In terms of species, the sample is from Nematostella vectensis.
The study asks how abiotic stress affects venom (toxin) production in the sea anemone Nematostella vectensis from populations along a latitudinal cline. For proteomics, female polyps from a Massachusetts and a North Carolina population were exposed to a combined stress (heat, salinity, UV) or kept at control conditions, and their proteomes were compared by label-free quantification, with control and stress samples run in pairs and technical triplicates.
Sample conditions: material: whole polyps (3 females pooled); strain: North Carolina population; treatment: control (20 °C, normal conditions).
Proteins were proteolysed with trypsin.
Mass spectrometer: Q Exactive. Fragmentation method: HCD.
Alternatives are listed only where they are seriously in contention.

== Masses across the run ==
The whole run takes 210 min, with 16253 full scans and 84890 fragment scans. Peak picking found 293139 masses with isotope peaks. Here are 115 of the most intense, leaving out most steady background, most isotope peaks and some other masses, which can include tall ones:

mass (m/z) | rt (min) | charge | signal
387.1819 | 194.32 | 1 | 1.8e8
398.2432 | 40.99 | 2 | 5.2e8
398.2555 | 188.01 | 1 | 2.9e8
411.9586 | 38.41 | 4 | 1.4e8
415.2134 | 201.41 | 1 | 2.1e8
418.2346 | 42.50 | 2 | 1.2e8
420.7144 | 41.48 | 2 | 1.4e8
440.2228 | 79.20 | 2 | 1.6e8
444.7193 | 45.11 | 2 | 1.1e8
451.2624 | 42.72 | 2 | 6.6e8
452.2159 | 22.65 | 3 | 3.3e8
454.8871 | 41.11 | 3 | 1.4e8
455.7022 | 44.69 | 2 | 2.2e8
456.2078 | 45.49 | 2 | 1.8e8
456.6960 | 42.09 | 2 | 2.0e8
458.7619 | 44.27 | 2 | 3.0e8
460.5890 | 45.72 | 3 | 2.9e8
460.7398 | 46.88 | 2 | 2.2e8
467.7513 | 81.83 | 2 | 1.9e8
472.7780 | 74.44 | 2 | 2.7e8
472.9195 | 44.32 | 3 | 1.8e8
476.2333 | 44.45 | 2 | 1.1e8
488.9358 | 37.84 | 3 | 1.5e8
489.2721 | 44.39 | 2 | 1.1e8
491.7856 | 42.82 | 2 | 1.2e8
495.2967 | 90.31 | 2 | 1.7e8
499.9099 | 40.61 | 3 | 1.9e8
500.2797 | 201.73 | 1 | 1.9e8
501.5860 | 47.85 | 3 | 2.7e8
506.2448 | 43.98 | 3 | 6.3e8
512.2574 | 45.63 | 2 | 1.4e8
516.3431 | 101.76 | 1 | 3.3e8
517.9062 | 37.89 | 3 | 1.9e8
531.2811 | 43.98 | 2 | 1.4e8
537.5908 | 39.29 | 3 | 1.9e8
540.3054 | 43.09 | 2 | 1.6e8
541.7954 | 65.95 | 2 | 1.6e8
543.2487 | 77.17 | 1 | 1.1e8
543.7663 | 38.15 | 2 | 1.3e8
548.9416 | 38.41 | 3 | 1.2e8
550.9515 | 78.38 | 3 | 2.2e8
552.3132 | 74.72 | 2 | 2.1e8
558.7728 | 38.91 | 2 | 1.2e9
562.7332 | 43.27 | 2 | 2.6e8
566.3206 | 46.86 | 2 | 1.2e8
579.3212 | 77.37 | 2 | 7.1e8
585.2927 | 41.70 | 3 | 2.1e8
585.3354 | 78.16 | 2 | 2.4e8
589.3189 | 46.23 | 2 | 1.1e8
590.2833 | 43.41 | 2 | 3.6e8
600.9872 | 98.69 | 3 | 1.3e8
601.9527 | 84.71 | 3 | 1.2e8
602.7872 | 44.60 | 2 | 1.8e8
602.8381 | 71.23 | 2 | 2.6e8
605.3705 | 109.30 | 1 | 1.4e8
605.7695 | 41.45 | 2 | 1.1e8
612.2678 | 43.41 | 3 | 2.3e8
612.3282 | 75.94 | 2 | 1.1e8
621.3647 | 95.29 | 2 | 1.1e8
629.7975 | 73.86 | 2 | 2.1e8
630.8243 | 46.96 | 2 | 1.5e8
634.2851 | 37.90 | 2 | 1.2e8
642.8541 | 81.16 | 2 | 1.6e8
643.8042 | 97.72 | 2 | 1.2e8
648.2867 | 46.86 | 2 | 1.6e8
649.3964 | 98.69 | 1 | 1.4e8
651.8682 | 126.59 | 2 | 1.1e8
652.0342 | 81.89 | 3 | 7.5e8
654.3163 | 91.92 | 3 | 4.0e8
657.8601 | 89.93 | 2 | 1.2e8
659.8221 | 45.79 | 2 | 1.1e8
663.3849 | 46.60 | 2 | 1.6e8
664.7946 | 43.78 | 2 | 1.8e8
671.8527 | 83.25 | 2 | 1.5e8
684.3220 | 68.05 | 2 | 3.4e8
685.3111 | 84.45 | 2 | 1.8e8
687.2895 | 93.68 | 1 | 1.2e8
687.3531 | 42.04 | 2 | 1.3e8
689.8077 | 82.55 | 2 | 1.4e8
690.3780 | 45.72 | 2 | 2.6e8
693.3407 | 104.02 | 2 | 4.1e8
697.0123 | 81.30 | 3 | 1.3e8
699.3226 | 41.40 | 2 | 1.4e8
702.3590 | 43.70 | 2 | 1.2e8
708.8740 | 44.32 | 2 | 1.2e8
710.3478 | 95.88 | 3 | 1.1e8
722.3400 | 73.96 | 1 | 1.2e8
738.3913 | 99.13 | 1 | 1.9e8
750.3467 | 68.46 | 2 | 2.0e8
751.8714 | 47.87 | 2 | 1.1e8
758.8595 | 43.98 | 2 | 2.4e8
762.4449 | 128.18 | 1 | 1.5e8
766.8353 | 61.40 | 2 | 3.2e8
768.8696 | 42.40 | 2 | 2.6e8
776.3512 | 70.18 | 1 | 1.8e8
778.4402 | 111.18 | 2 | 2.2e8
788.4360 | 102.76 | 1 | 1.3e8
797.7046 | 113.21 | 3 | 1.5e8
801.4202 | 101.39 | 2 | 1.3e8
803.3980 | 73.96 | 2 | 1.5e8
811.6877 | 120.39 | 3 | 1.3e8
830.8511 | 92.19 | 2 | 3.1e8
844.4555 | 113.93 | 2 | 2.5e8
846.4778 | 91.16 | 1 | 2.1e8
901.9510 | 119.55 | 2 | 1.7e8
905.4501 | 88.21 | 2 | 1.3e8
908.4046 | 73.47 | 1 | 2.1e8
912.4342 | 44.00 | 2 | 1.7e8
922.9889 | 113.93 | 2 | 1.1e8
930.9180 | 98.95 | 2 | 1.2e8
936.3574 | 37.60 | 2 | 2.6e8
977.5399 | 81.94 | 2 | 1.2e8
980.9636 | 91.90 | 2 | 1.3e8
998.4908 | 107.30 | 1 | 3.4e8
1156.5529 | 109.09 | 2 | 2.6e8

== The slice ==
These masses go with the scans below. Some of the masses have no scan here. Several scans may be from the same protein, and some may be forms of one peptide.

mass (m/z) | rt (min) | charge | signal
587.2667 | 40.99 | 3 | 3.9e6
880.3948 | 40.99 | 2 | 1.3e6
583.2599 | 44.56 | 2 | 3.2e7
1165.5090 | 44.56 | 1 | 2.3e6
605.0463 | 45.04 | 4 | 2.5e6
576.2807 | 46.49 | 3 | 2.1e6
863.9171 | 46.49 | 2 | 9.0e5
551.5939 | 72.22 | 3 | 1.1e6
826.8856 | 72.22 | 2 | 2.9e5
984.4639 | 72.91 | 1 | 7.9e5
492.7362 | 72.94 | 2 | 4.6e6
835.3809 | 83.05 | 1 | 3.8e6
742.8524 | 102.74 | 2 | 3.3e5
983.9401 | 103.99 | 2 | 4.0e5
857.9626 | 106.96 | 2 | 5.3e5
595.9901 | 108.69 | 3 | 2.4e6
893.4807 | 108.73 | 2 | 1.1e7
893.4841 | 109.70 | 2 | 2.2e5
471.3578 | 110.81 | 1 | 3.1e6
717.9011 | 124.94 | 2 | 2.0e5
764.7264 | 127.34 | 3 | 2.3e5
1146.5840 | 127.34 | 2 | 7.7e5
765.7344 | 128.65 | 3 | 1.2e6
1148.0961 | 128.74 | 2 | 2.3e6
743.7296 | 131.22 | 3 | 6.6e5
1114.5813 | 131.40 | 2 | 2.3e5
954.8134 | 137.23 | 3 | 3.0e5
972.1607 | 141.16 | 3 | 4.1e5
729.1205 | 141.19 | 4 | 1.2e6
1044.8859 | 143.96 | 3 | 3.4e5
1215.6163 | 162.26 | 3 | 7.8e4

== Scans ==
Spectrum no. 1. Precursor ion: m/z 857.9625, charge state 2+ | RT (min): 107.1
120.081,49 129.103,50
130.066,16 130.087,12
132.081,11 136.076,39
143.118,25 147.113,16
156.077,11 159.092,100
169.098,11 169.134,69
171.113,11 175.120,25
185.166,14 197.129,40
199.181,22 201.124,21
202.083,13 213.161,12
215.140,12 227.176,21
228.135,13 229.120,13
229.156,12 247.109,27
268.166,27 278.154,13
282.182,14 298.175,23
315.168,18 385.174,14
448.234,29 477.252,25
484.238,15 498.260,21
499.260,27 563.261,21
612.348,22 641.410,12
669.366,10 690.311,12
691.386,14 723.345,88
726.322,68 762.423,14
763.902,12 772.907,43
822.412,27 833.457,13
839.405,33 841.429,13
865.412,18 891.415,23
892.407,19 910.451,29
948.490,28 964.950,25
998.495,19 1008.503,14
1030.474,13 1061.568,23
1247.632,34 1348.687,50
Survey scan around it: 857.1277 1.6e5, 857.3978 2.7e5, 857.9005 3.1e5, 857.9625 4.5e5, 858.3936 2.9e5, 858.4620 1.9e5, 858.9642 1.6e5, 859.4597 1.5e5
Interpretation: GLPVTGEIDAATIAQMK
Assignment confidence: high
Source protein: Peptidoglycan binding-like domain-containing protein (NEMVEDRAFT_v1g214361, A7SM14)
Peaks accounted for:
147.113: y1
278.154: y2
477.252: y4
691.386: y6
762.423: y7
833.457: y8
948.490: y9
1061.568: y10
1247.632: y12
1348.687: y13
772.907: y15²⁺
171.113: b2
268.166: b3
129.103: y1-H2O
130.087: y1-NH3
763.902: y15-H2O²⁺
143.118: a2
298.175: internal PVT

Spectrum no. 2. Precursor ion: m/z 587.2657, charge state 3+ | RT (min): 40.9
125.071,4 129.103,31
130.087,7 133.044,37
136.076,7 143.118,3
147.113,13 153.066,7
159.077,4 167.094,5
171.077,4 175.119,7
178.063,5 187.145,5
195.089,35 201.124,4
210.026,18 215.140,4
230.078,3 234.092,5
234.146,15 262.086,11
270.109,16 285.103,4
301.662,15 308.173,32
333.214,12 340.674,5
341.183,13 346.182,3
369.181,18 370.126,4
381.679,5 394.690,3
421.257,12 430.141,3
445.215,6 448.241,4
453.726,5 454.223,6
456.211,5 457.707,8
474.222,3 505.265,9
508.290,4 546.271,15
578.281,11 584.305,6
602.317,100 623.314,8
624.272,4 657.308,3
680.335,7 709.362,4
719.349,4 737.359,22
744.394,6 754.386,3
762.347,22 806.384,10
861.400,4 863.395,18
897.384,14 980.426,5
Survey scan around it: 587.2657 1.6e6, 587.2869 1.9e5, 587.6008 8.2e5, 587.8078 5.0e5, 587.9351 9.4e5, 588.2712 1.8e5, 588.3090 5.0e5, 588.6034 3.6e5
Interpretation: GHIISDGGC[+57.0215]TC[+57.0215]PGDVSK
Assignment confidence: high
Source protein: GMP reductase (NEMVEDRAFT_v1g227565, A7SWU4)
Peaks accounted for:
147.113: y1
234.146: y2
333.214: y3
448.241: y4
505.265: y5
602.317: y6
301.662: y6²⁺
762.347: y7
381.679: y7²⁺
863.395: y8
195.089: b2
308.173: b3
421.257: b4
508.290: b5
623.314: b6
680.335: b7
340.674: b7²⁺
737.359: b8
369.181: b8²⁺
897.384: b9
129.103: y1-H2O
130.087: y1-NH3
584.305: y6-H2O
719.349: b8-H2O
980.426: b10-H2O
167.094: a2
709.362: a8
201.124: internal IS
230.078: internal DGG
234.092: internal C[+57.0215]T-CO
262.086: internal C[+57.0215]T
270.109: internal PGD
430.141: internal C[+57.0215]PGD
456.211: internal PGDVS
133.044: imm(C(cam))

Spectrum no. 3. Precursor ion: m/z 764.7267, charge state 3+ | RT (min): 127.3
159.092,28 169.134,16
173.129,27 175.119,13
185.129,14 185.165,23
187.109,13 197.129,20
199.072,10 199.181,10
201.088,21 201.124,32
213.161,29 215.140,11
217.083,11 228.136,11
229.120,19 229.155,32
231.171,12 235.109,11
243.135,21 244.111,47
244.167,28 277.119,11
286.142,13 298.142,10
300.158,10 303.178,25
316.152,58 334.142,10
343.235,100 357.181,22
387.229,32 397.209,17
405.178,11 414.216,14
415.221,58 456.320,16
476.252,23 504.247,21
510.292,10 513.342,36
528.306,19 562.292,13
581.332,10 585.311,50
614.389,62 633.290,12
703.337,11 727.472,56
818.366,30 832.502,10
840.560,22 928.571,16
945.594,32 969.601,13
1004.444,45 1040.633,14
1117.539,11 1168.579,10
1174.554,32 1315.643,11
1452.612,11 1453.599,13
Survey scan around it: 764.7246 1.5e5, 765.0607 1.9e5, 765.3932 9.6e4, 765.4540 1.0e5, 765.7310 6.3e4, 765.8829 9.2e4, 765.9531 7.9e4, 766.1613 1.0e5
Interpretation: LSDVFC[+57.0215]ANESEAELLTGLPVK
Assignment confidence: high
Source protein: Ribokinase (NEMVEDRAFT_v1g199933, A7RP08)
Peaks accounted for:
343.235: y3
456.320: y4
513.342: y5
614.389: y6
727.472: y7
840.560: y8
969.601: y9
1040.633: y10
201.124: b2
316.152: b3
415.221: b4
562.292: b5
1452.612: b13
229.155: y2-NH3
298.142: b3-H2O
397.209: b4-H2O
173.129: a2
387.229: a4

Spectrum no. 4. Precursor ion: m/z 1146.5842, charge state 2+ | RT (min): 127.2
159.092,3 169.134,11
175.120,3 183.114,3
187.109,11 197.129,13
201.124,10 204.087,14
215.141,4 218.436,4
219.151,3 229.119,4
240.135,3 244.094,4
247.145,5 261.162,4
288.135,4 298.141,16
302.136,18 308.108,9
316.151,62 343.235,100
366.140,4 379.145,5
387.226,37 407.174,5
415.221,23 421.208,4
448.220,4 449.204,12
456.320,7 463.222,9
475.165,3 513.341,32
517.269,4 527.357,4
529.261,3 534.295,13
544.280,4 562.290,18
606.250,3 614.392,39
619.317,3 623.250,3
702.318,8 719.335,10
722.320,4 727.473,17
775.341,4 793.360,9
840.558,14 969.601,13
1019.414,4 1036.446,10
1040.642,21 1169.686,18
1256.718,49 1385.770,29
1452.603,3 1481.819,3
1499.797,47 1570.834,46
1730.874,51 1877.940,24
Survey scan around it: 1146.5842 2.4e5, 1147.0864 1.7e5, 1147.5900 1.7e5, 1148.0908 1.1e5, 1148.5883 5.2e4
The same neutral mass as scan 3, at another charge and at about the same time. The peaks in common include scan 3's y3, y4, y5, y6, y7, y8, y9 and y10.
Interpretation: LSDVFC[+57.0215]ANESEAELLTGLPVK
Assignment confidence: high
Source protein: Ribokinase (NEMVEDRAFT_v1g199933, A7RP08)
Peaks accounted for:
343.235: y3
456.320: y4
513.341: y5
614.392: y6
727.473: y7
840.558: y8
969.601: y9
1040.642: y10
1169.686: y11
1256.718: y12
1385.770: y13
1499.797: y14
1570.834: y15
1730.874: y16
1877.940: y17
201.124: b2
316.151: b3
415.221: b4
562.290: b5
722.320: b6
793.360: b7
1036.446: b9
1452.603: b13
183.114: b2-H2O
298.141: b3-H2O
544.280: b5-H2O
775.341: b7-H2O
1019.414: b9-NH3
387.226: a4
534.295: a5
169.134: internal PV-CO
197.129: internal PV
215.141: internal LT
219.151: internal VF-CO
244.094: internal NE
247.145: internal VF
302.136: internal SDV
308.108: internal FC[+57.0215]
379.145: internal FC[+57.0215]A
407.174: internal VFC[+57.0215]
449.204: internal SDVF
475.165: internal C[+57.0215]ANE

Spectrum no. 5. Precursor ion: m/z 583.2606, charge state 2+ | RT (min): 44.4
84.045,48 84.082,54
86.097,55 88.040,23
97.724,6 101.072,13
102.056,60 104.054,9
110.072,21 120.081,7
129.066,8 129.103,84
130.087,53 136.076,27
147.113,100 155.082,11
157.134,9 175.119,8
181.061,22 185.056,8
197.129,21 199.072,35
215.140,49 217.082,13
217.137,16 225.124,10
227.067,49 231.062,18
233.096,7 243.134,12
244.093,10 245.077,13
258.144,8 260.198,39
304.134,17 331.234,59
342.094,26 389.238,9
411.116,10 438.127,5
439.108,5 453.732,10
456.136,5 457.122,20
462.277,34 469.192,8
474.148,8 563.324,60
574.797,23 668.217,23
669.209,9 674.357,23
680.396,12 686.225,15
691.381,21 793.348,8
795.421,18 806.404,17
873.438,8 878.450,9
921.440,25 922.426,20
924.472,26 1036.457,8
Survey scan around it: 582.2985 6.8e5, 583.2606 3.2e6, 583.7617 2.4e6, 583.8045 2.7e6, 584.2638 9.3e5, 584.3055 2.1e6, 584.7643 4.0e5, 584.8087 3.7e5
Interpretation: EDDDQTMALK
Assignment confidence: high
Source protein: Peptidoglycan binding-like domain-containing protein (NEMVEDRAFT_v1g214361, A7SM14)
Peaks accounted for:
147.113: y1
260.198: y2
331.234: y3
462.277: y4
563.324: y5
691.381: y6
806.404: y7
921.440: y8
1036.457: y9
245.077: b2
129.103: y1-H2O
130.087: y1-NH3
674.357: y6-NH3
227.067: b2-H2O
342.094: b3-H2O
457.122: b4-H2O
686.225: b6-H2O
102.056: a1
217.082: a2
231.062: internal DD
233.096: internal TM
244.093: internal DQ
304.134: internal TMA
474.148: internal DDDQ
84.045: imm(E-H2O)
84.082: imm(K-NH3)
86.097: imm(L/I)
88.040: imm(D)
101.072: imm(Q)
104.054: imm(M)

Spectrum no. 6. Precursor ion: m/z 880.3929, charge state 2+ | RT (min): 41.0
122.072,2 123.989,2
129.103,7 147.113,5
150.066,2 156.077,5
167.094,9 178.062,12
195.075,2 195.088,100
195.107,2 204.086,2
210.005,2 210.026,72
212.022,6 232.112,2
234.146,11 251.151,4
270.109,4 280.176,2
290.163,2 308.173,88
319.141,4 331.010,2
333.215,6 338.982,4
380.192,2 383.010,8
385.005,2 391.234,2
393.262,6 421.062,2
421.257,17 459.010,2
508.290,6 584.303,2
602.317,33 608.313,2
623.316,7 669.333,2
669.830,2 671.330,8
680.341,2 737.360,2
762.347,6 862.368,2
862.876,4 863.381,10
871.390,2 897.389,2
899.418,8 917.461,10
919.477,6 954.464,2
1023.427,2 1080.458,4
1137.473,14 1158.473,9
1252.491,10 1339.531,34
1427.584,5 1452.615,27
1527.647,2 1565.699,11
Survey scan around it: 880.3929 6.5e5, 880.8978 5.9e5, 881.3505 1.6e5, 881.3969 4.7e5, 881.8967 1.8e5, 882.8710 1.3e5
The same neutral mass as scan 2, at another charge and at about the same time. Recurring here: that scan's b7, b8, b9, y1, y2, y3, y6 and y7.
Interpretation: GHIISDGGC[+57.0215]TC[+57.0215]PGDVSK
Assignment confidence: high
Source protein: GMP reductase (NEMVEDRAFT_v1g227565, A7SWU4)
Peaks accounted for:
147.113: y1
234.146: y2
333.215: y3
602.317: y6
762.347: y7
1023.427: y9
1080.458: y10
1137.473: y11
1252.491: y12
1339.531: y13
1452.615: y14
1565.699: y15
195.088: b2
308.173: b3
421.257: b4
508.290: b5
623.316: b6
680.341: b7
737.360: b8
897.389: b9
1158.473: b11
1427.584: b14
129.103: y1-H2O
584.303: y6-H2O
290.163: b3-H2O
167.094: a2
280.176: a3
393.262: a4
871.390: prec-H2O²⁺
251.151: internal HI
270.109: internal PGD

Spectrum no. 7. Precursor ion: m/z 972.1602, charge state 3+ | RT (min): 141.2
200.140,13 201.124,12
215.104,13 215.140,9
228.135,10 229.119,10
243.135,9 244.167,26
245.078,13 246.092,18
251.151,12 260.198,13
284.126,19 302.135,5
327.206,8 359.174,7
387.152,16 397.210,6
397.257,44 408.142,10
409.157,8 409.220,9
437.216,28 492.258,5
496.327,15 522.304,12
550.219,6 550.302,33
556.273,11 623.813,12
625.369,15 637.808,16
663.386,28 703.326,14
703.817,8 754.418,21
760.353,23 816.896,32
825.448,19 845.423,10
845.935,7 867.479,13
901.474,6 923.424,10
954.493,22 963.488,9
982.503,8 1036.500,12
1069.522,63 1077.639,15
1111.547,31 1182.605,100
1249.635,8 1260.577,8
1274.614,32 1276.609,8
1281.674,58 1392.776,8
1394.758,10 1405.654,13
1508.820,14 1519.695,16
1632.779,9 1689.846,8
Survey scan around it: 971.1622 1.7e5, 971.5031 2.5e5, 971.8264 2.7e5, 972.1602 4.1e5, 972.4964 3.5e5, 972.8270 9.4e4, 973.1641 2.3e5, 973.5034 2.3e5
Interpretation: IEGHIIGFDEYMNLVLDEAEEVHLK isolated at M+1
Assignment confidence: high
Source protein: Small nuclear ribonucleoprotein E (NEMVEDRAFT_v1g187696, A7SAT2)
Peaks accounted for:
260.198: y2
397.257: y3
496.327: y4
625.369: y5
754.418: y6
825.448: y7
954.493: y8
1069.522: y9
1182.605: y10
1281.674: y11
1394.758: y12
243.135: b2
437.216: b4
550.302: b5
663.386: b6
867.479: b8
982.503: b9
1111.547: b10
556.273: b10²⁺
1274.614: b11
637.808: b11²⁺
1405.654: b12
703.326: b12²⁺
1519.695: b13
760.353: b13²⁺
1632.779: b14
816.896: b14²⁺
1036.500: b18-NH3²⁺
215.140: a2
409.220: a4
522.304: a5
200.140: internal NL-CO
201.124: internal LD-CO
228.135: internal NL
229.119: internal LD
245.078: internal DE
246.092: internal MN
251.151: internal HI
327.206: internal NLV
359.174: internal MNL
408.142: internal DEY
409.157: internal YMN

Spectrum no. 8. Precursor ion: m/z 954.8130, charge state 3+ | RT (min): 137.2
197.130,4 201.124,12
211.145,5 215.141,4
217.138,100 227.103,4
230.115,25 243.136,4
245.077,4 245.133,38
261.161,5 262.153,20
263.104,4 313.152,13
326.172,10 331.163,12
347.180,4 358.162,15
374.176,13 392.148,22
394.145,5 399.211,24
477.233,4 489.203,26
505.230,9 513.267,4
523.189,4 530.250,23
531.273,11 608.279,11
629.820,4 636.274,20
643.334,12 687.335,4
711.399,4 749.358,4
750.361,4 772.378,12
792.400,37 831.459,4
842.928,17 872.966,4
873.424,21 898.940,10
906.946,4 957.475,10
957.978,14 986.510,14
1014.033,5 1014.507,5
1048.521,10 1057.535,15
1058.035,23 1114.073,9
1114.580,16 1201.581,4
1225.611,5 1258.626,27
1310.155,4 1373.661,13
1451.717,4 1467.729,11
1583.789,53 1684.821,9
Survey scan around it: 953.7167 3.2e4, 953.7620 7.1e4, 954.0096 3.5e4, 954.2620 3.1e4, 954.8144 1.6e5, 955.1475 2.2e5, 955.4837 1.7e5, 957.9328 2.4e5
Interpretation: MIEDFISLTQTPLDGSQLTEIMHSR
Assignment confidence: high
Source protein: Clu domain-containing protein (NEMVEDRAFT_v1g60050, A7RFD0)
Peaks accounted for:
262.153: y2
399.211: y3
530.250: y4
643.334: y5
772.378: y6
873.424: y7
986.510: y8
1114.580: y9
1201.581: y10
1258.626: y11
629.820: y11²⁺
1373.661: y12
687.335: y12²⁺
1583.789: y14
792.400: y14²⁺
1684.821: y15
842.928: y15²⁺
906.946: y16²⁺
957.475: y17²⁺
1014.033: y18²⁺
1057.535: y19²⁺
1114.073: y20²⁺
245.133: b2
374.176: b3
489.203: b4
636.274: b5
749.358: b6
1048.521: y19-H2O²⁺
217.138: a2
608.279: a5
197.130: internal LT-H2O
201.124: internal IS
211.145: internal PL
215.141: internal LT
230.115: internal TQ
243.136: internal IE
245.077: internal ED
261.161: internal FI
263.104: internal DF
313.152: internal TQT-H2O
326.172: internal PLD
331.163: internal TQT
358.162: internal IED
392.148: internal EDF
505.230: internal IEDF
957.978: y17²⁺ isotope
1058.035: y19²⁺ isotope

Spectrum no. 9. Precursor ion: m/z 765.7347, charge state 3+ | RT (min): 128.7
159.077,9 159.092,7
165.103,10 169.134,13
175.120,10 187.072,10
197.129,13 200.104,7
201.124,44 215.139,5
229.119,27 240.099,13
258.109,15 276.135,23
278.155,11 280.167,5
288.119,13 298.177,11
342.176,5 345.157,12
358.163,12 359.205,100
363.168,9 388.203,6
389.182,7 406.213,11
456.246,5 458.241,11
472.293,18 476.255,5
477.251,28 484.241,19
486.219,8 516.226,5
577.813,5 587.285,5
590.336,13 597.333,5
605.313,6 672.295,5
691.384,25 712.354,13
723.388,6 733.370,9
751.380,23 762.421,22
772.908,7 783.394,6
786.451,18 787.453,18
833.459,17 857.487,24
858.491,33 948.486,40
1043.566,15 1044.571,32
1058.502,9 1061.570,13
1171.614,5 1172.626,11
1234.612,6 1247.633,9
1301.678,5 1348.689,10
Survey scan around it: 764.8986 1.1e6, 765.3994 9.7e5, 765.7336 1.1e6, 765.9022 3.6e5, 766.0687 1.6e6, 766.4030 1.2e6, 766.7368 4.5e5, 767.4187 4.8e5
Compared with scan 1, the neutral mass is about 580.27 Da heavier. Shared peaks include that scan's y6, y7, y8, y9, y10, y12, y13 and y15²⁺. Shifted by that mass: that scan's b2 to 751.380 (b7 here).
Interpretation: FQSFAGLPVTGEIDAATIAQMK
Assignment confidence: high
Source protein: Peptidoglycan binding-like domain-containing protein (NEMVEDRAFT_v1g214361, A7SM14)
Peaks accounted for:
278.155: y2
406.213: y3
477.251: y4
590.336: y5
691.384: y6
762.421: y7
833.459: y8
948.486: y9
1061.570: y10
1247.633: y12
1348.689: y13
772.908: y15²⁺
276.135: b2
363.168: b3
751.380: b7
1234.612: b12
388.203: y3-H2O
1043.566: y10-H2O
345.157: b3-H2O
733.370: b7-H2O
723.388: a7
258.109: internal DAA
280.167: internal PVT-H2O
288.119: internal TGE
298.177: internal PVT
358.163: internal EID
484.241: internal PVTGE

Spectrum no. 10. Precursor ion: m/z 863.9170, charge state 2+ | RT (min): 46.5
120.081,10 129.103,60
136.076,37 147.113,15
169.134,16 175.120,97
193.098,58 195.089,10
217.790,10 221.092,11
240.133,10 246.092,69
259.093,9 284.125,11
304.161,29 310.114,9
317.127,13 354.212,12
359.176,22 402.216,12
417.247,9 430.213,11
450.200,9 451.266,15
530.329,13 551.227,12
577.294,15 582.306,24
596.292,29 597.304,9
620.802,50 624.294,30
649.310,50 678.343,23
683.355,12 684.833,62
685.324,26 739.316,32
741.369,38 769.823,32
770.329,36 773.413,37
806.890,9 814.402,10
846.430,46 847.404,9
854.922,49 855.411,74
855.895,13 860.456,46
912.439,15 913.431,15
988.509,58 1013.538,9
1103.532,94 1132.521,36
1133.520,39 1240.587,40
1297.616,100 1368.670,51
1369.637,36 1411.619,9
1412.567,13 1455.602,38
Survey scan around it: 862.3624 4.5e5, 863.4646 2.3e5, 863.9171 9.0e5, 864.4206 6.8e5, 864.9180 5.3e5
Interpretation: GGMLAGHDQSGGEIIER
Assignment confidence: high
Source protein: GMP reductase (NEMVEDRAFT_v1g227565, A7SWU4)
Peaks accounted for:
175.120: y1
304.161: y2
417.247: y3
530.329: y4
773.413: y7
860.456: y8
988.509: y9
1103.532: y10
1240.587: y11
620.802: y11²⁺
1297.616: y12
649.310: y12²⁺
1368.670: y13
684.833: y13²⁺
741.369: y14²⁺
806.890: y15²⁺
246.092: b3
359.176: b4
430.213: b5
624.294: b7
739.316: b8
402.216: a5
854.922: prec-H2O²⁺
855.411: prec-NH3²⁺
195.089: internal GH
310.114: internal GHD

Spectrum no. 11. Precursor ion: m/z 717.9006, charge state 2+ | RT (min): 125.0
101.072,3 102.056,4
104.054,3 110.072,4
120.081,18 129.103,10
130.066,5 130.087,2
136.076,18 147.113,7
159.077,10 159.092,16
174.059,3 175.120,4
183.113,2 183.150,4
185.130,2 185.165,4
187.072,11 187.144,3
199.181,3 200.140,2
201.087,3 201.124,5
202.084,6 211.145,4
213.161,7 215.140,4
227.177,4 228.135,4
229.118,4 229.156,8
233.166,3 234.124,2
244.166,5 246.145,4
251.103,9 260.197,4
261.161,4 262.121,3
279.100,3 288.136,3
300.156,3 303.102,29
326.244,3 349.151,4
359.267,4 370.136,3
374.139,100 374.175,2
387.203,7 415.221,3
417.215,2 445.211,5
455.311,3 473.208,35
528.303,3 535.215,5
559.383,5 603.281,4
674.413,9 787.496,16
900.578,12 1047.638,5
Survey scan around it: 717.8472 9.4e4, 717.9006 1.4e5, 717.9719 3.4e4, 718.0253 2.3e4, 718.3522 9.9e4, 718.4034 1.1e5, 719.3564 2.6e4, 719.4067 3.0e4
Interpretation: DASNFLIDTVVIK
Assignment confidence: high
Source protein: Clu domain-containing protein (NEMVEDRAFT_v1g60050, A7RFD0)
Peaks accounted for:
147.113: y1
260.197: y2
359.267: y3
559.383: y5
674.413: y6
787.496: y7
900.578: y8
1047.638: y9
187.072: b2
535.215: b5
129.103: y1-H2O
130.087: y1-NH3
370.136: b4-H2O
159.077: a2
349.151: internal SNF
415.221: internal DTVV
120.081: imm(F)

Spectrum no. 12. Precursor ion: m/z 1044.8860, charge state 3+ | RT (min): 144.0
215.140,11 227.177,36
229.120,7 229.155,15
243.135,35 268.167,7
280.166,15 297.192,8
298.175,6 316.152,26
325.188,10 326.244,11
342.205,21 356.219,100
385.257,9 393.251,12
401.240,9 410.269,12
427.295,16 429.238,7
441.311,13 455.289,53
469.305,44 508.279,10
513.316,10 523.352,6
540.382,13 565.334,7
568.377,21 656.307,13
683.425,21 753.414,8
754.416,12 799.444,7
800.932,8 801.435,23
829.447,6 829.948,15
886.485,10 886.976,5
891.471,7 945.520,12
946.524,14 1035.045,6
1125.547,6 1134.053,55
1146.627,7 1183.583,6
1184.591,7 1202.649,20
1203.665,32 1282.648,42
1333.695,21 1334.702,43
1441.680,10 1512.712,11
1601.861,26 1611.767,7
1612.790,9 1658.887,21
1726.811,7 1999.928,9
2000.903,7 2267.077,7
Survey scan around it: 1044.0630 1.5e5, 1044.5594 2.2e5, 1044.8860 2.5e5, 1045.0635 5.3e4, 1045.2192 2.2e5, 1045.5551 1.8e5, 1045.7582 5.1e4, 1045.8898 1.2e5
Interpretation: ILELVPTVPGIC[+57.0215]LDVANGYSEHFVDFVK isolated at M+1
Assignment confidence: high
Source protein: GMP reductase (NEMVEDRAFT_v1g227565, A7SWU4)
Peaks accounted for:
393.251: y3
508.279: y4
754.416: y6
891.471: y7
1441.680: y12
1512.712: y13
1726.811: y15
1999.928: y17
2267.077: y20
1134.053: y20²⁺
1183.583: y21²⁺
227.177: b2
356.219: b3
469.305: b4
568.377: b5
229.155: y2-NH3
441.311: a4
540.382: a5
268.167: internal PGI
280.166: internal VPT-H2O
298.175: internal VPT
342.205: internal ELV
455.289: internal LELV
565.334: internal PTVPGI
656.307: internal PGIC[+57.0215]LD

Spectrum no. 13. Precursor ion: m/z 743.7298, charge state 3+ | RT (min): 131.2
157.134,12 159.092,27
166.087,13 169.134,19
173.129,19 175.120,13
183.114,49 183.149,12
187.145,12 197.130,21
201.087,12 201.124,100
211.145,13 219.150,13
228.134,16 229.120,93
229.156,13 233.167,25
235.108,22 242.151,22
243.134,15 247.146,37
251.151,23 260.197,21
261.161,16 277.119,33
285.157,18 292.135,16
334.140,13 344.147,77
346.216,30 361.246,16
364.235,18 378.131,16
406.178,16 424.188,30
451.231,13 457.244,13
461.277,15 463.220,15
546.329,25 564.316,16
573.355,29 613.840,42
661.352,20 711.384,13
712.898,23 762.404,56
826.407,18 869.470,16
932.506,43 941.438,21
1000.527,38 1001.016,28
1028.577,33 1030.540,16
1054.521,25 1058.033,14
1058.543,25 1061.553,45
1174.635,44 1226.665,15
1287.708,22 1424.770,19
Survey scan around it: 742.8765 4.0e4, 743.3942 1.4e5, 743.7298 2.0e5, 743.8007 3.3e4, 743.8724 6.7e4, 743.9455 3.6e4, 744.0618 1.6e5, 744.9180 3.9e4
Interpretation: LDDFAELHLIEGLTDNATIK isolated at M+1
Assignment confidence: high
Source protein: Clu domain-containing protein (NEMVEDRAFT_v1g60050, A7RFD0)
Peaks accounted for:
260.197: y2
361.246: y3
546.329: y5
661.352: y6
762.404: y7
932.506: y9
1061.553: y10
1174.635: y11
1287.708: y12
1424.770: y13
712.898: y13²⁺
869.470: y16²⁺
1000.527: y18²⁺
1058.033: y19²⁺
229.120: b2
344.147: b3
941.438: b8
1054.521: b9
201.124: a2
201.087: internal AE
243.134: internal EL
251.151: internal LH
334.140: internal DFA
364.235: internal LHL
378.131: internal DDF
451.231: internal AELH
1058.543: y19²⁺ isotope

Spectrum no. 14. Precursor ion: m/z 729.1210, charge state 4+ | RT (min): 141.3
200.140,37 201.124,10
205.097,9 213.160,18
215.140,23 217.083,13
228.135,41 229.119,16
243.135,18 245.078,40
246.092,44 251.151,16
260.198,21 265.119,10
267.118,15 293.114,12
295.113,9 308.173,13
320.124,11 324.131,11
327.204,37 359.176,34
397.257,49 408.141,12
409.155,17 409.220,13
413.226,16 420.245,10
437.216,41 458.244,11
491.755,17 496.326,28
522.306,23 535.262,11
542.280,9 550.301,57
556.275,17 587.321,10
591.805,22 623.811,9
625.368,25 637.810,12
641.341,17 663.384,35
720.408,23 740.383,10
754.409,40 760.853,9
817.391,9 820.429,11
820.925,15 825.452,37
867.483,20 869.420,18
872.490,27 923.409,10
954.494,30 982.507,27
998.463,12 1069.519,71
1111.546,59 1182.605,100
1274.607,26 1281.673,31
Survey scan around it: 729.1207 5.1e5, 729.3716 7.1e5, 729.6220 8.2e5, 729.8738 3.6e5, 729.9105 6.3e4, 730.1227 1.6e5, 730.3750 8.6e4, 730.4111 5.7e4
Interpretation: IEGHIIGFDEYMNLVLDEAEEVHLK
Assignment confidence: high
Source protein: Small nuclear ribonucleoprotein E (NEMVEDRAFT_v1g187696, A7SAT2)
Peaks accounted for:
260.198: y2
397.257: y3
496.326: y4
625.368: y5
754.409: y6
825.452: y7
413.226: y7²⁺
954.494: y8
1069.519: y9
535.262: y9²⁺
1182.605: y10
591.805: y10²⁺
1281.673: y11
641.341: y11²⁺
820.429: y14²⁺
243.135: b2
437.216: b4
550.301: b5
663.384: b6
720.408: b7
867.483: b8
982.507: b9
491.755: b9²⁺
1111.546: b10
556.275: b10²⁺
1274.607: b11
637.810: b11²⁺
215.140: a2
409.220: a4
522.306: a5
200.140: internal NL-CO
201.124: internal LD-CO
205.097: internal GF
213.160: internal LV
217.083: internal DE-CO
228.135: internal NL
229.119: internal LD
245.078: internal DE
246.092: internal MN
251.151: internal HI
265.119: internal EY-CO
267.118: internal YM-CO
293.114: internal EY
295.113: internal YM
308.173: internal GHI
320.124: internal GFD
324.131: internal EGH
327.204: internal NLV
359.176: internal MNL
408.141: internal DEY
409.155: internal YMN
458.244: internal MNLV
820.925: y14²⁺ isotope

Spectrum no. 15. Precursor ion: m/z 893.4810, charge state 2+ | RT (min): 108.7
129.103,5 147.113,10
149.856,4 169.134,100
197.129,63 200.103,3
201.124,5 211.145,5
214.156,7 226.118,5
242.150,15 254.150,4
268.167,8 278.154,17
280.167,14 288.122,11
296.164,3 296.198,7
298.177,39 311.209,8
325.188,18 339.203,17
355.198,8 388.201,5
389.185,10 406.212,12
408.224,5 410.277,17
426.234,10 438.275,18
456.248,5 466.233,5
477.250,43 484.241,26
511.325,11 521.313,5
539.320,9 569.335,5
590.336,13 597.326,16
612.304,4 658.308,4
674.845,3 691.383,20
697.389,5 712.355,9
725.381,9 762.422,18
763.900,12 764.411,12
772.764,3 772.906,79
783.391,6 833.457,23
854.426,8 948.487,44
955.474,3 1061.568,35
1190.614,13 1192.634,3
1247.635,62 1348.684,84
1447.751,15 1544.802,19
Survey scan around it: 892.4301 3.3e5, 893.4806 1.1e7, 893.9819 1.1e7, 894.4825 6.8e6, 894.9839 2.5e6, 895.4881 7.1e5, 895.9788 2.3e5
Against scan 1, this peptide measures about 71.04 Da heavier. Recurring here: scan 1's y6, y7, y8, y9, y10, y12, y13 and y15²⁺. Moved by the same mass: scan 1's b2 to 242.150 (b3 here), b3 to 339.203 (b4 here).
Interpretation: AGLPVTGEIDAATIAQMK
Assignment confidence: high
Source protein: Peptidoglycan binding-like domain-containing protein (NEMVEDRAFT_v1g214361, A7SM14)
Peaks accounted for:
147.113: y1
278.154: y2
406.212: y3
477.250: y4
590.336: y5
691.383: y6
762.422: y7
833.457: y8
948.487: y9
1061.568: y10
1190.614: y11
1247.635: y12
1348.684: y13
674.845: y13²⁺
1447.751: y14
1544.802: y15
772.906: y15²⁺
242.150: b3
339.203: b4
438.275: b5
539.320: b6
725.381: b8
129.103: y1-H2O
388.201: y3-H2O
389.185: y3-NH3
466.233: y9-NH3²⁺
763.900: y15-H2O²⁺
521.313: b6-H2O
214.156: a3
311.209: a4
410.277: a5
511.325: a6
697.389: a8
169.134: internal PV-CO
197.129: internal PV
200.103: internal AQ
201.124: internal VT
211.145: internal LP
268.167: internal GLP
280.167: internal PVT-H2O
288.122: internal TGE
298.177: internal PVT
355.198: internal PVTG
484.241: internal PVTGE
597.326: internal PVTGEI

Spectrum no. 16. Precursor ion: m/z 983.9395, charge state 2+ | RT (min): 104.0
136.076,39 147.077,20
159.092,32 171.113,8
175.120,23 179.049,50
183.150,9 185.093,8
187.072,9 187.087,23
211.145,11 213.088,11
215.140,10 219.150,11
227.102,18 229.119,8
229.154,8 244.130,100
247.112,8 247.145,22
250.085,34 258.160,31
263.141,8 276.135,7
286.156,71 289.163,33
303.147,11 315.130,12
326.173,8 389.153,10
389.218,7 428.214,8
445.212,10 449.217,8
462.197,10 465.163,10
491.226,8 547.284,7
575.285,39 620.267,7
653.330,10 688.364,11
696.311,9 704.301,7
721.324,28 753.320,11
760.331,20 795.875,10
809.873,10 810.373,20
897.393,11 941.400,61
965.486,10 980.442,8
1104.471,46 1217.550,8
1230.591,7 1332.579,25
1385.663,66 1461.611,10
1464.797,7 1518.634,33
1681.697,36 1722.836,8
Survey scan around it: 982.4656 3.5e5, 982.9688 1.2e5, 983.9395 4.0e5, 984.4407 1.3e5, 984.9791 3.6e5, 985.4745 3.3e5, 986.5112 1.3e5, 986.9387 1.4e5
Interpretation: VWYGEDLYGYTESDNR
Assignment confidence: fairly high
Source protein: Uncharacterized protein (NEMVEDRAFT_v1g242847, A7S4R8)
Peaks accounted for:
175.120: y1
289.163: y2
491.226: y4
620.267: y5
721.324: y6
941.400: y8
1104.471: y9
1217.550: y10
1332.579: y11
1461.611: y12
1518.634: y13
1681.697: y14
286.156: b2
449.217: b3
462.197: y8-H2O²⁺
258.160: a2
187.072: internal GE
229.119: internal DL
465.163: internal YGED
136.076: imm(Y)
159.092: imm(W)

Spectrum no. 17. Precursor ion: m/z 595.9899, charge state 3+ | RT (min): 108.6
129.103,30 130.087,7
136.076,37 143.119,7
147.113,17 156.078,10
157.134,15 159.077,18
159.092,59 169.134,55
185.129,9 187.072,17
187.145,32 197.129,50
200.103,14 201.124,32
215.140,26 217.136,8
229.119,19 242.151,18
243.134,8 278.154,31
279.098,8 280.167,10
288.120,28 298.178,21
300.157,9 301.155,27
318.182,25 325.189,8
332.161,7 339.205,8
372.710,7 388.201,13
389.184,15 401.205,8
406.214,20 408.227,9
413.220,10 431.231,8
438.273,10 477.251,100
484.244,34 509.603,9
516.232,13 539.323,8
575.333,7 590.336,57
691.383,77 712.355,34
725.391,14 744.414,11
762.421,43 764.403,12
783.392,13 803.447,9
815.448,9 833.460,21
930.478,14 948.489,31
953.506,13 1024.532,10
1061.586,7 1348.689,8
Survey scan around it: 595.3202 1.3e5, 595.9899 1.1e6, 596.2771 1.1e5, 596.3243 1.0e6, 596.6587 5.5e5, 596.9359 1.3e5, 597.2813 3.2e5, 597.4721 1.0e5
Same neutral mass as scan 15, in a different charge state and at about the same time. Recurring here: that scan's y3, y4, y5, y6, y7, y8, y9 and y13.
Interpretation: AGLPVTGEIDAATIAQMK
Assignment confidence: high
Source protein: Peptidoglycan binding-like domain-containing protein (NEMVEDRAFT_v1g214361, A7SM14)
Peaks accounted for:
147.113: y1
278.154: y2
406.214: y3
477.251: y4
590.336: y5
691.383: y6
762.421: y7
833.460: y8
948.489: y9
1348.689: y13
242.151: b3
339.205: b4
438.273: b5
539.323: b6
725.391: b8
953.506: b10
1024.532: b11
129.103: y1-H2O
130.087: y1-NH3
388.201: y3-H2O
389.184: y3-NH3
744.414: y7-H2O
372.710: y7-H2O²⁺
815.448: y8-H2O
408.227: y8-H2O²⁺
930.478: y9-H2O
764.403: y15-NH3²⁺
157.134: internal IA-CO
159.077: internal TG
169.134: internal PV-CO
185.129: internal IA
187.072: internal GE
187.145: internal TI-CO
197.129: internal PV
200.103: internal AQ
201.124: internal VT
215.140: internal TI
229.119: internal ID
243.134: internal EI
280.167: internal PVT-H2O
288.120: internal TGE
298.178: internal PVT
300.157: internal GEI
401.205: internal TGEI
484.244: internal PVTGE

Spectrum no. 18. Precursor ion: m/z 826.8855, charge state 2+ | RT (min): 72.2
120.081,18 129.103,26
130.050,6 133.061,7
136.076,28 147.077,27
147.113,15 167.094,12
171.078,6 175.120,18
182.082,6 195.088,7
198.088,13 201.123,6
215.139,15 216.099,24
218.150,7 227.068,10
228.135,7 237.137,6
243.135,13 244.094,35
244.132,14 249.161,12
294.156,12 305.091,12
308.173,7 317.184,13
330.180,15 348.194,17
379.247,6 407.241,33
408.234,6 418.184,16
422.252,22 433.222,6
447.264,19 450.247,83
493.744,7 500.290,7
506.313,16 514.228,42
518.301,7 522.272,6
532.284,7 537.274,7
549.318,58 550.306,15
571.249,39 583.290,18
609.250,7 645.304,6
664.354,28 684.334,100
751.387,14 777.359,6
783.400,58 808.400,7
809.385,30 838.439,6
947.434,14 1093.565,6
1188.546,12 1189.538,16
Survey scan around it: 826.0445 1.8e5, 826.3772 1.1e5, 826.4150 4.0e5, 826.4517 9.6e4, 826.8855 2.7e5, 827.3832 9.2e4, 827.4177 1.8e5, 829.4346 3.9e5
Interpretation: VGDDSFGHSTIENFK
Assignment confidence: fairly high
Source protein: Ribokinase (NEMVEDRAFT_v1g199933, A7RP08)
Peaks accounted for:
147.113: y1
408.234: y3
537.274: y4
751.387: y6
838.439: y7
777.359: y14²⁺
129.103: a2
244.132: a3
120.081: imm(F)

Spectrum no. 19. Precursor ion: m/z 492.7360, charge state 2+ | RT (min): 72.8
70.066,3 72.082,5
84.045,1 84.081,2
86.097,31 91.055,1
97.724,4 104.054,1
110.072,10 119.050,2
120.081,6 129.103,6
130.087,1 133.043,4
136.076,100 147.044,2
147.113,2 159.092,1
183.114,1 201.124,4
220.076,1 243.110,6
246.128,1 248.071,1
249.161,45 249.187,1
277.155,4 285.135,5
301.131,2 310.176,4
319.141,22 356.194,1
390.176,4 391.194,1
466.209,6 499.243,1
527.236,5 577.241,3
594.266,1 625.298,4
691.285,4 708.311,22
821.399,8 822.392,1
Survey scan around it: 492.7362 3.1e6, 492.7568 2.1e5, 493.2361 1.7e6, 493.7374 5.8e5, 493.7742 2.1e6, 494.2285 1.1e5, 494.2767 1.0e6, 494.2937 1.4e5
Interpretation: YLNQFHY
Assignment confidence: high
Source protein: Peptidoglycan binding-like domain-containing protein (NEMVEDRAFT_v1g214361, A7SM14)
Peaks accounted for:
319.141: y2
466.209: y3
594.266: y4
708.311: y5
821.399: y6
277.155: b2
391.194: b3
301.131: y2-H2O
577.241: y4-NH3
691.285: y5-NH3
249.161: a2
243.110: internal NQ
285.135: internal FH
356.194: internal LNQ
390.176: internal NQF
527.236: internal NQFH
84.045: imm(Q-NH3)
86.097: imm(L/I)
110.072: imm(H)
120.081: imm(F)
136.076: imm(Y)

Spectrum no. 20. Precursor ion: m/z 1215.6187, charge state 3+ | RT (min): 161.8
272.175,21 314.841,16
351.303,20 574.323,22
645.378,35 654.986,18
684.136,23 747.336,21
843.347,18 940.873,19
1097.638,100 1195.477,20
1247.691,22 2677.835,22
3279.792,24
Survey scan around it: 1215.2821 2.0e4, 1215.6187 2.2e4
Interpretation: GNQGTVSTEDC[+57.0215]TPPLQVFGSDELLPLLEPLYPR isolated at M+2
Assignment confidence: low
Source protein: Clu domain-containing protein (NEMVEDRAFT_v1g60050, A7RFD0), if the peptide is right
Peaks accounted for:
272.175: y2
645.378: y5
1097.638: y9
1247.691: y22²⁺

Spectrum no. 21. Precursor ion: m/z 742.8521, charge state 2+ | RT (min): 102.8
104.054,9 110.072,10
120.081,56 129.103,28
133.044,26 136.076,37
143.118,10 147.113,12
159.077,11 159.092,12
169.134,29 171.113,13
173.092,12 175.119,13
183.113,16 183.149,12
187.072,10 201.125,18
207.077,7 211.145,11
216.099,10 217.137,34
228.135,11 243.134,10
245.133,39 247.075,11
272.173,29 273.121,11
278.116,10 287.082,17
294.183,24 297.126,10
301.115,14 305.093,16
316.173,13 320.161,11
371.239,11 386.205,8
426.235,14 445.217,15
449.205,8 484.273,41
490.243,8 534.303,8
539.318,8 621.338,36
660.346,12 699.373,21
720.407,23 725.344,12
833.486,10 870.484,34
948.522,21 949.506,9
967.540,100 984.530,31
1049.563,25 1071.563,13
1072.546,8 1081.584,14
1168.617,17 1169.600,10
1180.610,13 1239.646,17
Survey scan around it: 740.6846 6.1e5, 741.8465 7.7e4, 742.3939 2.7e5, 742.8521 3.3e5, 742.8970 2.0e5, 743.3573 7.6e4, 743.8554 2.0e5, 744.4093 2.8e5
Interpretation: GSC[+57.0215]MTDLVSYVPR
Assignment confidence: high
Source protein: Ribokinase (NEMVEDRAFT_v1g199933, A7RP08)
Peaks accounted for:
175.119: y1
272.173: y2
371.239: y3
534.303: y4
621.338: y5
720.407: y6
833.486: y7
948.522: y8
1049.563: y9
1180.610: y10
305.093: b3
287.082: b3-H2O
104.054: imm(M)
133.044: imm(C(cam))
136.076: imm(Y)

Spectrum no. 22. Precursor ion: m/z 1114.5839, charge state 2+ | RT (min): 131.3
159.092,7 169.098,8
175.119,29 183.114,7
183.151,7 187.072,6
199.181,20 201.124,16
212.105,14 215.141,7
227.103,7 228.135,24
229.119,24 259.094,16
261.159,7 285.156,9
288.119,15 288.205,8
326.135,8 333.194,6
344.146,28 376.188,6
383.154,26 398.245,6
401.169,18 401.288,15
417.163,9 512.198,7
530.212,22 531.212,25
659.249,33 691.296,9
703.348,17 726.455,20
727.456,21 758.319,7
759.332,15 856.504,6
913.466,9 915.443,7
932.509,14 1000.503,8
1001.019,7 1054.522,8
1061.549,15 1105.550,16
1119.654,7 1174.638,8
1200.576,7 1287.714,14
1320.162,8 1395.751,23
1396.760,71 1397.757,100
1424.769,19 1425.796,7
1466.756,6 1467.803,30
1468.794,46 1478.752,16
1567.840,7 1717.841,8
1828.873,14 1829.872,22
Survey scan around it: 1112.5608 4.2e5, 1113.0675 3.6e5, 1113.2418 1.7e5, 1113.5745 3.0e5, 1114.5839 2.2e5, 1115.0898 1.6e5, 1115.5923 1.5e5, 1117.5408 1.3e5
Interpretation: LDDFAELHLIEGLTDNATIK
Assignment confidence: fairly high
Source protein: Clu domain-containing protein (NEMVEDRAFT_v1g60050, A7RFD0)
Peaks accounted for:
932.509: y9
1061.549: y10
1174.638: y11
1287.714: y12
1424.769: y13
229.119: b2
344.146: b3
691.296: b6
1054.522: b9
1466.756: b13
326.135: b3-H2O
201.124: a2

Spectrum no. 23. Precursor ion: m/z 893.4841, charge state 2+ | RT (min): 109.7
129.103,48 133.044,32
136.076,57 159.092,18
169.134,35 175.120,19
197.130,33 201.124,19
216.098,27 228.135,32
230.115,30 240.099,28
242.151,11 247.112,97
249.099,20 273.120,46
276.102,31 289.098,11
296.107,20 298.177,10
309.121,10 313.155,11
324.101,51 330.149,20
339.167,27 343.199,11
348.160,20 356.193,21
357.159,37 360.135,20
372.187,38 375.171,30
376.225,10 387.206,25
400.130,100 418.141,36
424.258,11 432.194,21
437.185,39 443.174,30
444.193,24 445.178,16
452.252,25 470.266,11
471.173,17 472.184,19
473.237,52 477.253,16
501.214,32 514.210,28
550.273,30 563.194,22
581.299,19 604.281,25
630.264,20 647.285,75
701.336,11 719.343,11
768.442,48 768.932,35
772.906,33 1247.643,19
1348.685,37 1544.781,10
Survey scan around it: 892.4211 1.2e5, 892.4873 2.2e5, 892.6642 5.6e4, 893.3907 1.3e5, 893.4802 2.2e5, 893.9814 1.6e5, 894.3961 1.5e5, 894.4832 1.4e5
The same neutral mass as scan 17, at another charge. Recurring here: scan 17's b3, y4 and y13.
Interpretation: AGLPVTGEIDAATIAQMK
Assignment confidence: low
Source protein: Peptidoglycan binding-like domain-containing protein (NEMVEDRAFT_v1g214361, A7SM14), if the peptide is right
Peaks accounted for:
477.253: y4
1247.643: y12
1348.685: y13
1544.781: y15
772.906: y15²⁺
242.151: b3
129.103: y1-H2O

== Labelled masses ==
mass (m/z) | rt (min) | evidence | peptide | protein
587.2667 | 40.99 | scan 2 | GHIISDGGC[+57.0215]TC[+57.0215]PGDVSK | GMP reductase (A7SWU4)
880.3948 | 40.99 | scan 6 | GHIISDGGC[+57.0215]TC[+57.0215]PGDVSK | GMP reductase (A7SWU4)
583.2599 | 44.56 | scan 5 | EDDDQTMALK | Peptidoglycan binding-like domain-containing protein (A7SM14)
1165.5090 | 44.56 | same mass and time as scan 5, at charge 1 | EDDDQTMALK | Peptidoglycan binding-like domain-containing protein (A7SM14)
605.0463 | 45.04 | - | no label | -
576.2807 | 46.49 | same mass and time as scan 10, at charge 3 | GGMLAGHDQSGGEIIER | GMP reductase (A7SWU4)
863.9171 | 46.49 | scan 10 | GGMLAGHDQSGGEIIER | GMP reductase (A7SWU4)
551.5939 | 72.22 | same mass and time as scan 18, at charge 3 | VGDDSFGHSTIENFK | Ribokinase (A7RP08)
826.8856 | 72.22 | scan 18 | VGDDSFGHSTIENFK | Ribokinase (A7RP08)
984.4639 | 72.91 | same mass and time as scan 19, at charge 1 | YLNQFHY | Peptidoglycan binding-like domain-containing protein (A7SM14)
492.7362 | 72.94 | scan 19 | YLNQFHY | Peptidoglycan binding-like domain-containing protein (A7SM14)
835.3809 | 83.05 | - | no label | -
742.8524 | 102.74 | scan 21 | GSC[+57.0215]MTDLVSYVPR | Ribokinase (A7RP08)
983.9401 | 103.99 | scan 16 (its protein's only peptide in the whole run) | VWYGEDLYGYTESDNR | Uncharacterized protein (A7S4R8) (rests on one peptide)
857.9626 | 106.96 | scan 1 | GLPVTGEIDAATIAQMK | Peptidoglycan binding-like domain-containing protein (A7SM14)
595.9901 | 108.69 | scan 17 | AGLPVTGEIDAATIAQMK | Peptidoglycan binding-like domain-containing protein (A7SM14)
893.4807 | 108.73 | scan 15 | AGLPVTGEIDAATIAQMK | Peptidoglycan binding-like domain-containing protein (A7SM14)
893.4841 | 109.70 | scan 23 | AGLPVTGEIDAATIAQMK (uncertain) | Peptidoglycan binding-like domain-containing protein (A7SM14), if the peptide is right
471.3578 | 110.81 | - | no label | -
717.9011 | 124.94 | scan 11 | DASNFLIDTVVIK | Clu domain-containing protein (A7RFD0)
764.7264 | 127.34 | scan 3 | LSDVFC[+57.0215]ANESEAELLTGLPVK | Ribokinase (A7RP08)
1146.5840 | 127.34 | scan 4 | LSDVFC[+57.0215]ANESEAELLTGLPVK | Ribokinase (A7RP08)
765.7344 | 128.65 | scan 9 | FQSFAGLPVTGEIDAATIAQMK | Peptidoglycan binding-like domain-containing protein (A7SM14)
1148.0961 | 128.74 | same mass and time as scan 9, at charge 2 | FQSFAGLPVTGEIDAATIAQMK | Peptidoglycan binding-like domain-containing protein (A7SM14)
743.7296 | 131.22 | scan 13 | LDDFAELHLIEGLTDNATIK isolated at M+1 | Clu domain-containing protein (A7RFD0)
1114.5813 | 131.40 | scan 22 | LDDFAELHLIEGLTDNATIK | Clu domain-containing protein (A7RFD0)
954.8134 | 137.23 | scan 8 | MIEDFISLTQTPLDGSQLTEIMHSR | Clu domain-containing protein (A7RFD0)
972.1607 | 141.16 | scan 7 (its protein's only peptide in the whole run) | IEGHIIGFDEYMNLVLDEAEEVHLK isolated at M+1 | Small nuclear ribonucleoprotein E (A7SAT2) (rests on one peptide)
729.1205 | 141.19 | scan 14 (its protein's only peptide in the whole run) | IEGHIIGFDEYMNLVLDEAEEVHLK | Small nuclear ribonucleoprotein E (A7SAT2) (rests on one peptide)
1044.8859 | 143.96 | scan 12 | ILELVPTVPGIC[+57.0215]LDVANGYSEHFVDFVK isolated at M+1 | GMP reductase (A7SWU4)
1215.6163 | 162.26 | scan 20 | GNQGTVSTEDC[+57.0215]TPPLQVFGSDELLPLLEPLYPR isolated at M+2 (uncertain) | Clu domain-containing protein (A7RFD0), if the peptide is right

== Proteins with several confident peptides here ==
- Scans 1, 5, 9, 15, 17 and 19: 5 peptides of Peptidoglycan binding-like domain-containing protein (NEMVEDRAFT_v1g214361, A7SM14). These scans cover residues 162-178 and 196-217 of its 348 residues. Scan 23 may belong here too.
- Scans 2, 6, 10 and 12: 3 peptides of GMP reductase (NEMVEDRAFT_v1g227565, A7SWU4). These scans cover residues 118-145, 216-232 and 244-260 of its 287 residues.
- Scans 3, 4, 18 and 21: 3 peptides of Ribokinase (NEMVEDRAFT_v1g199933, A7RP08). These scans cover residues 14-26, 67-81 and 184-204 of its 326 residues.
- Scans 8, 11, 13 and 22: 3 peptides of Clu domain-containing protein (NEMVEDRAFT_v1g60050, A7RFD0). These scans cover residues 37-56 and 677-714 of its 1128 residues. Scan 20 may belong here too.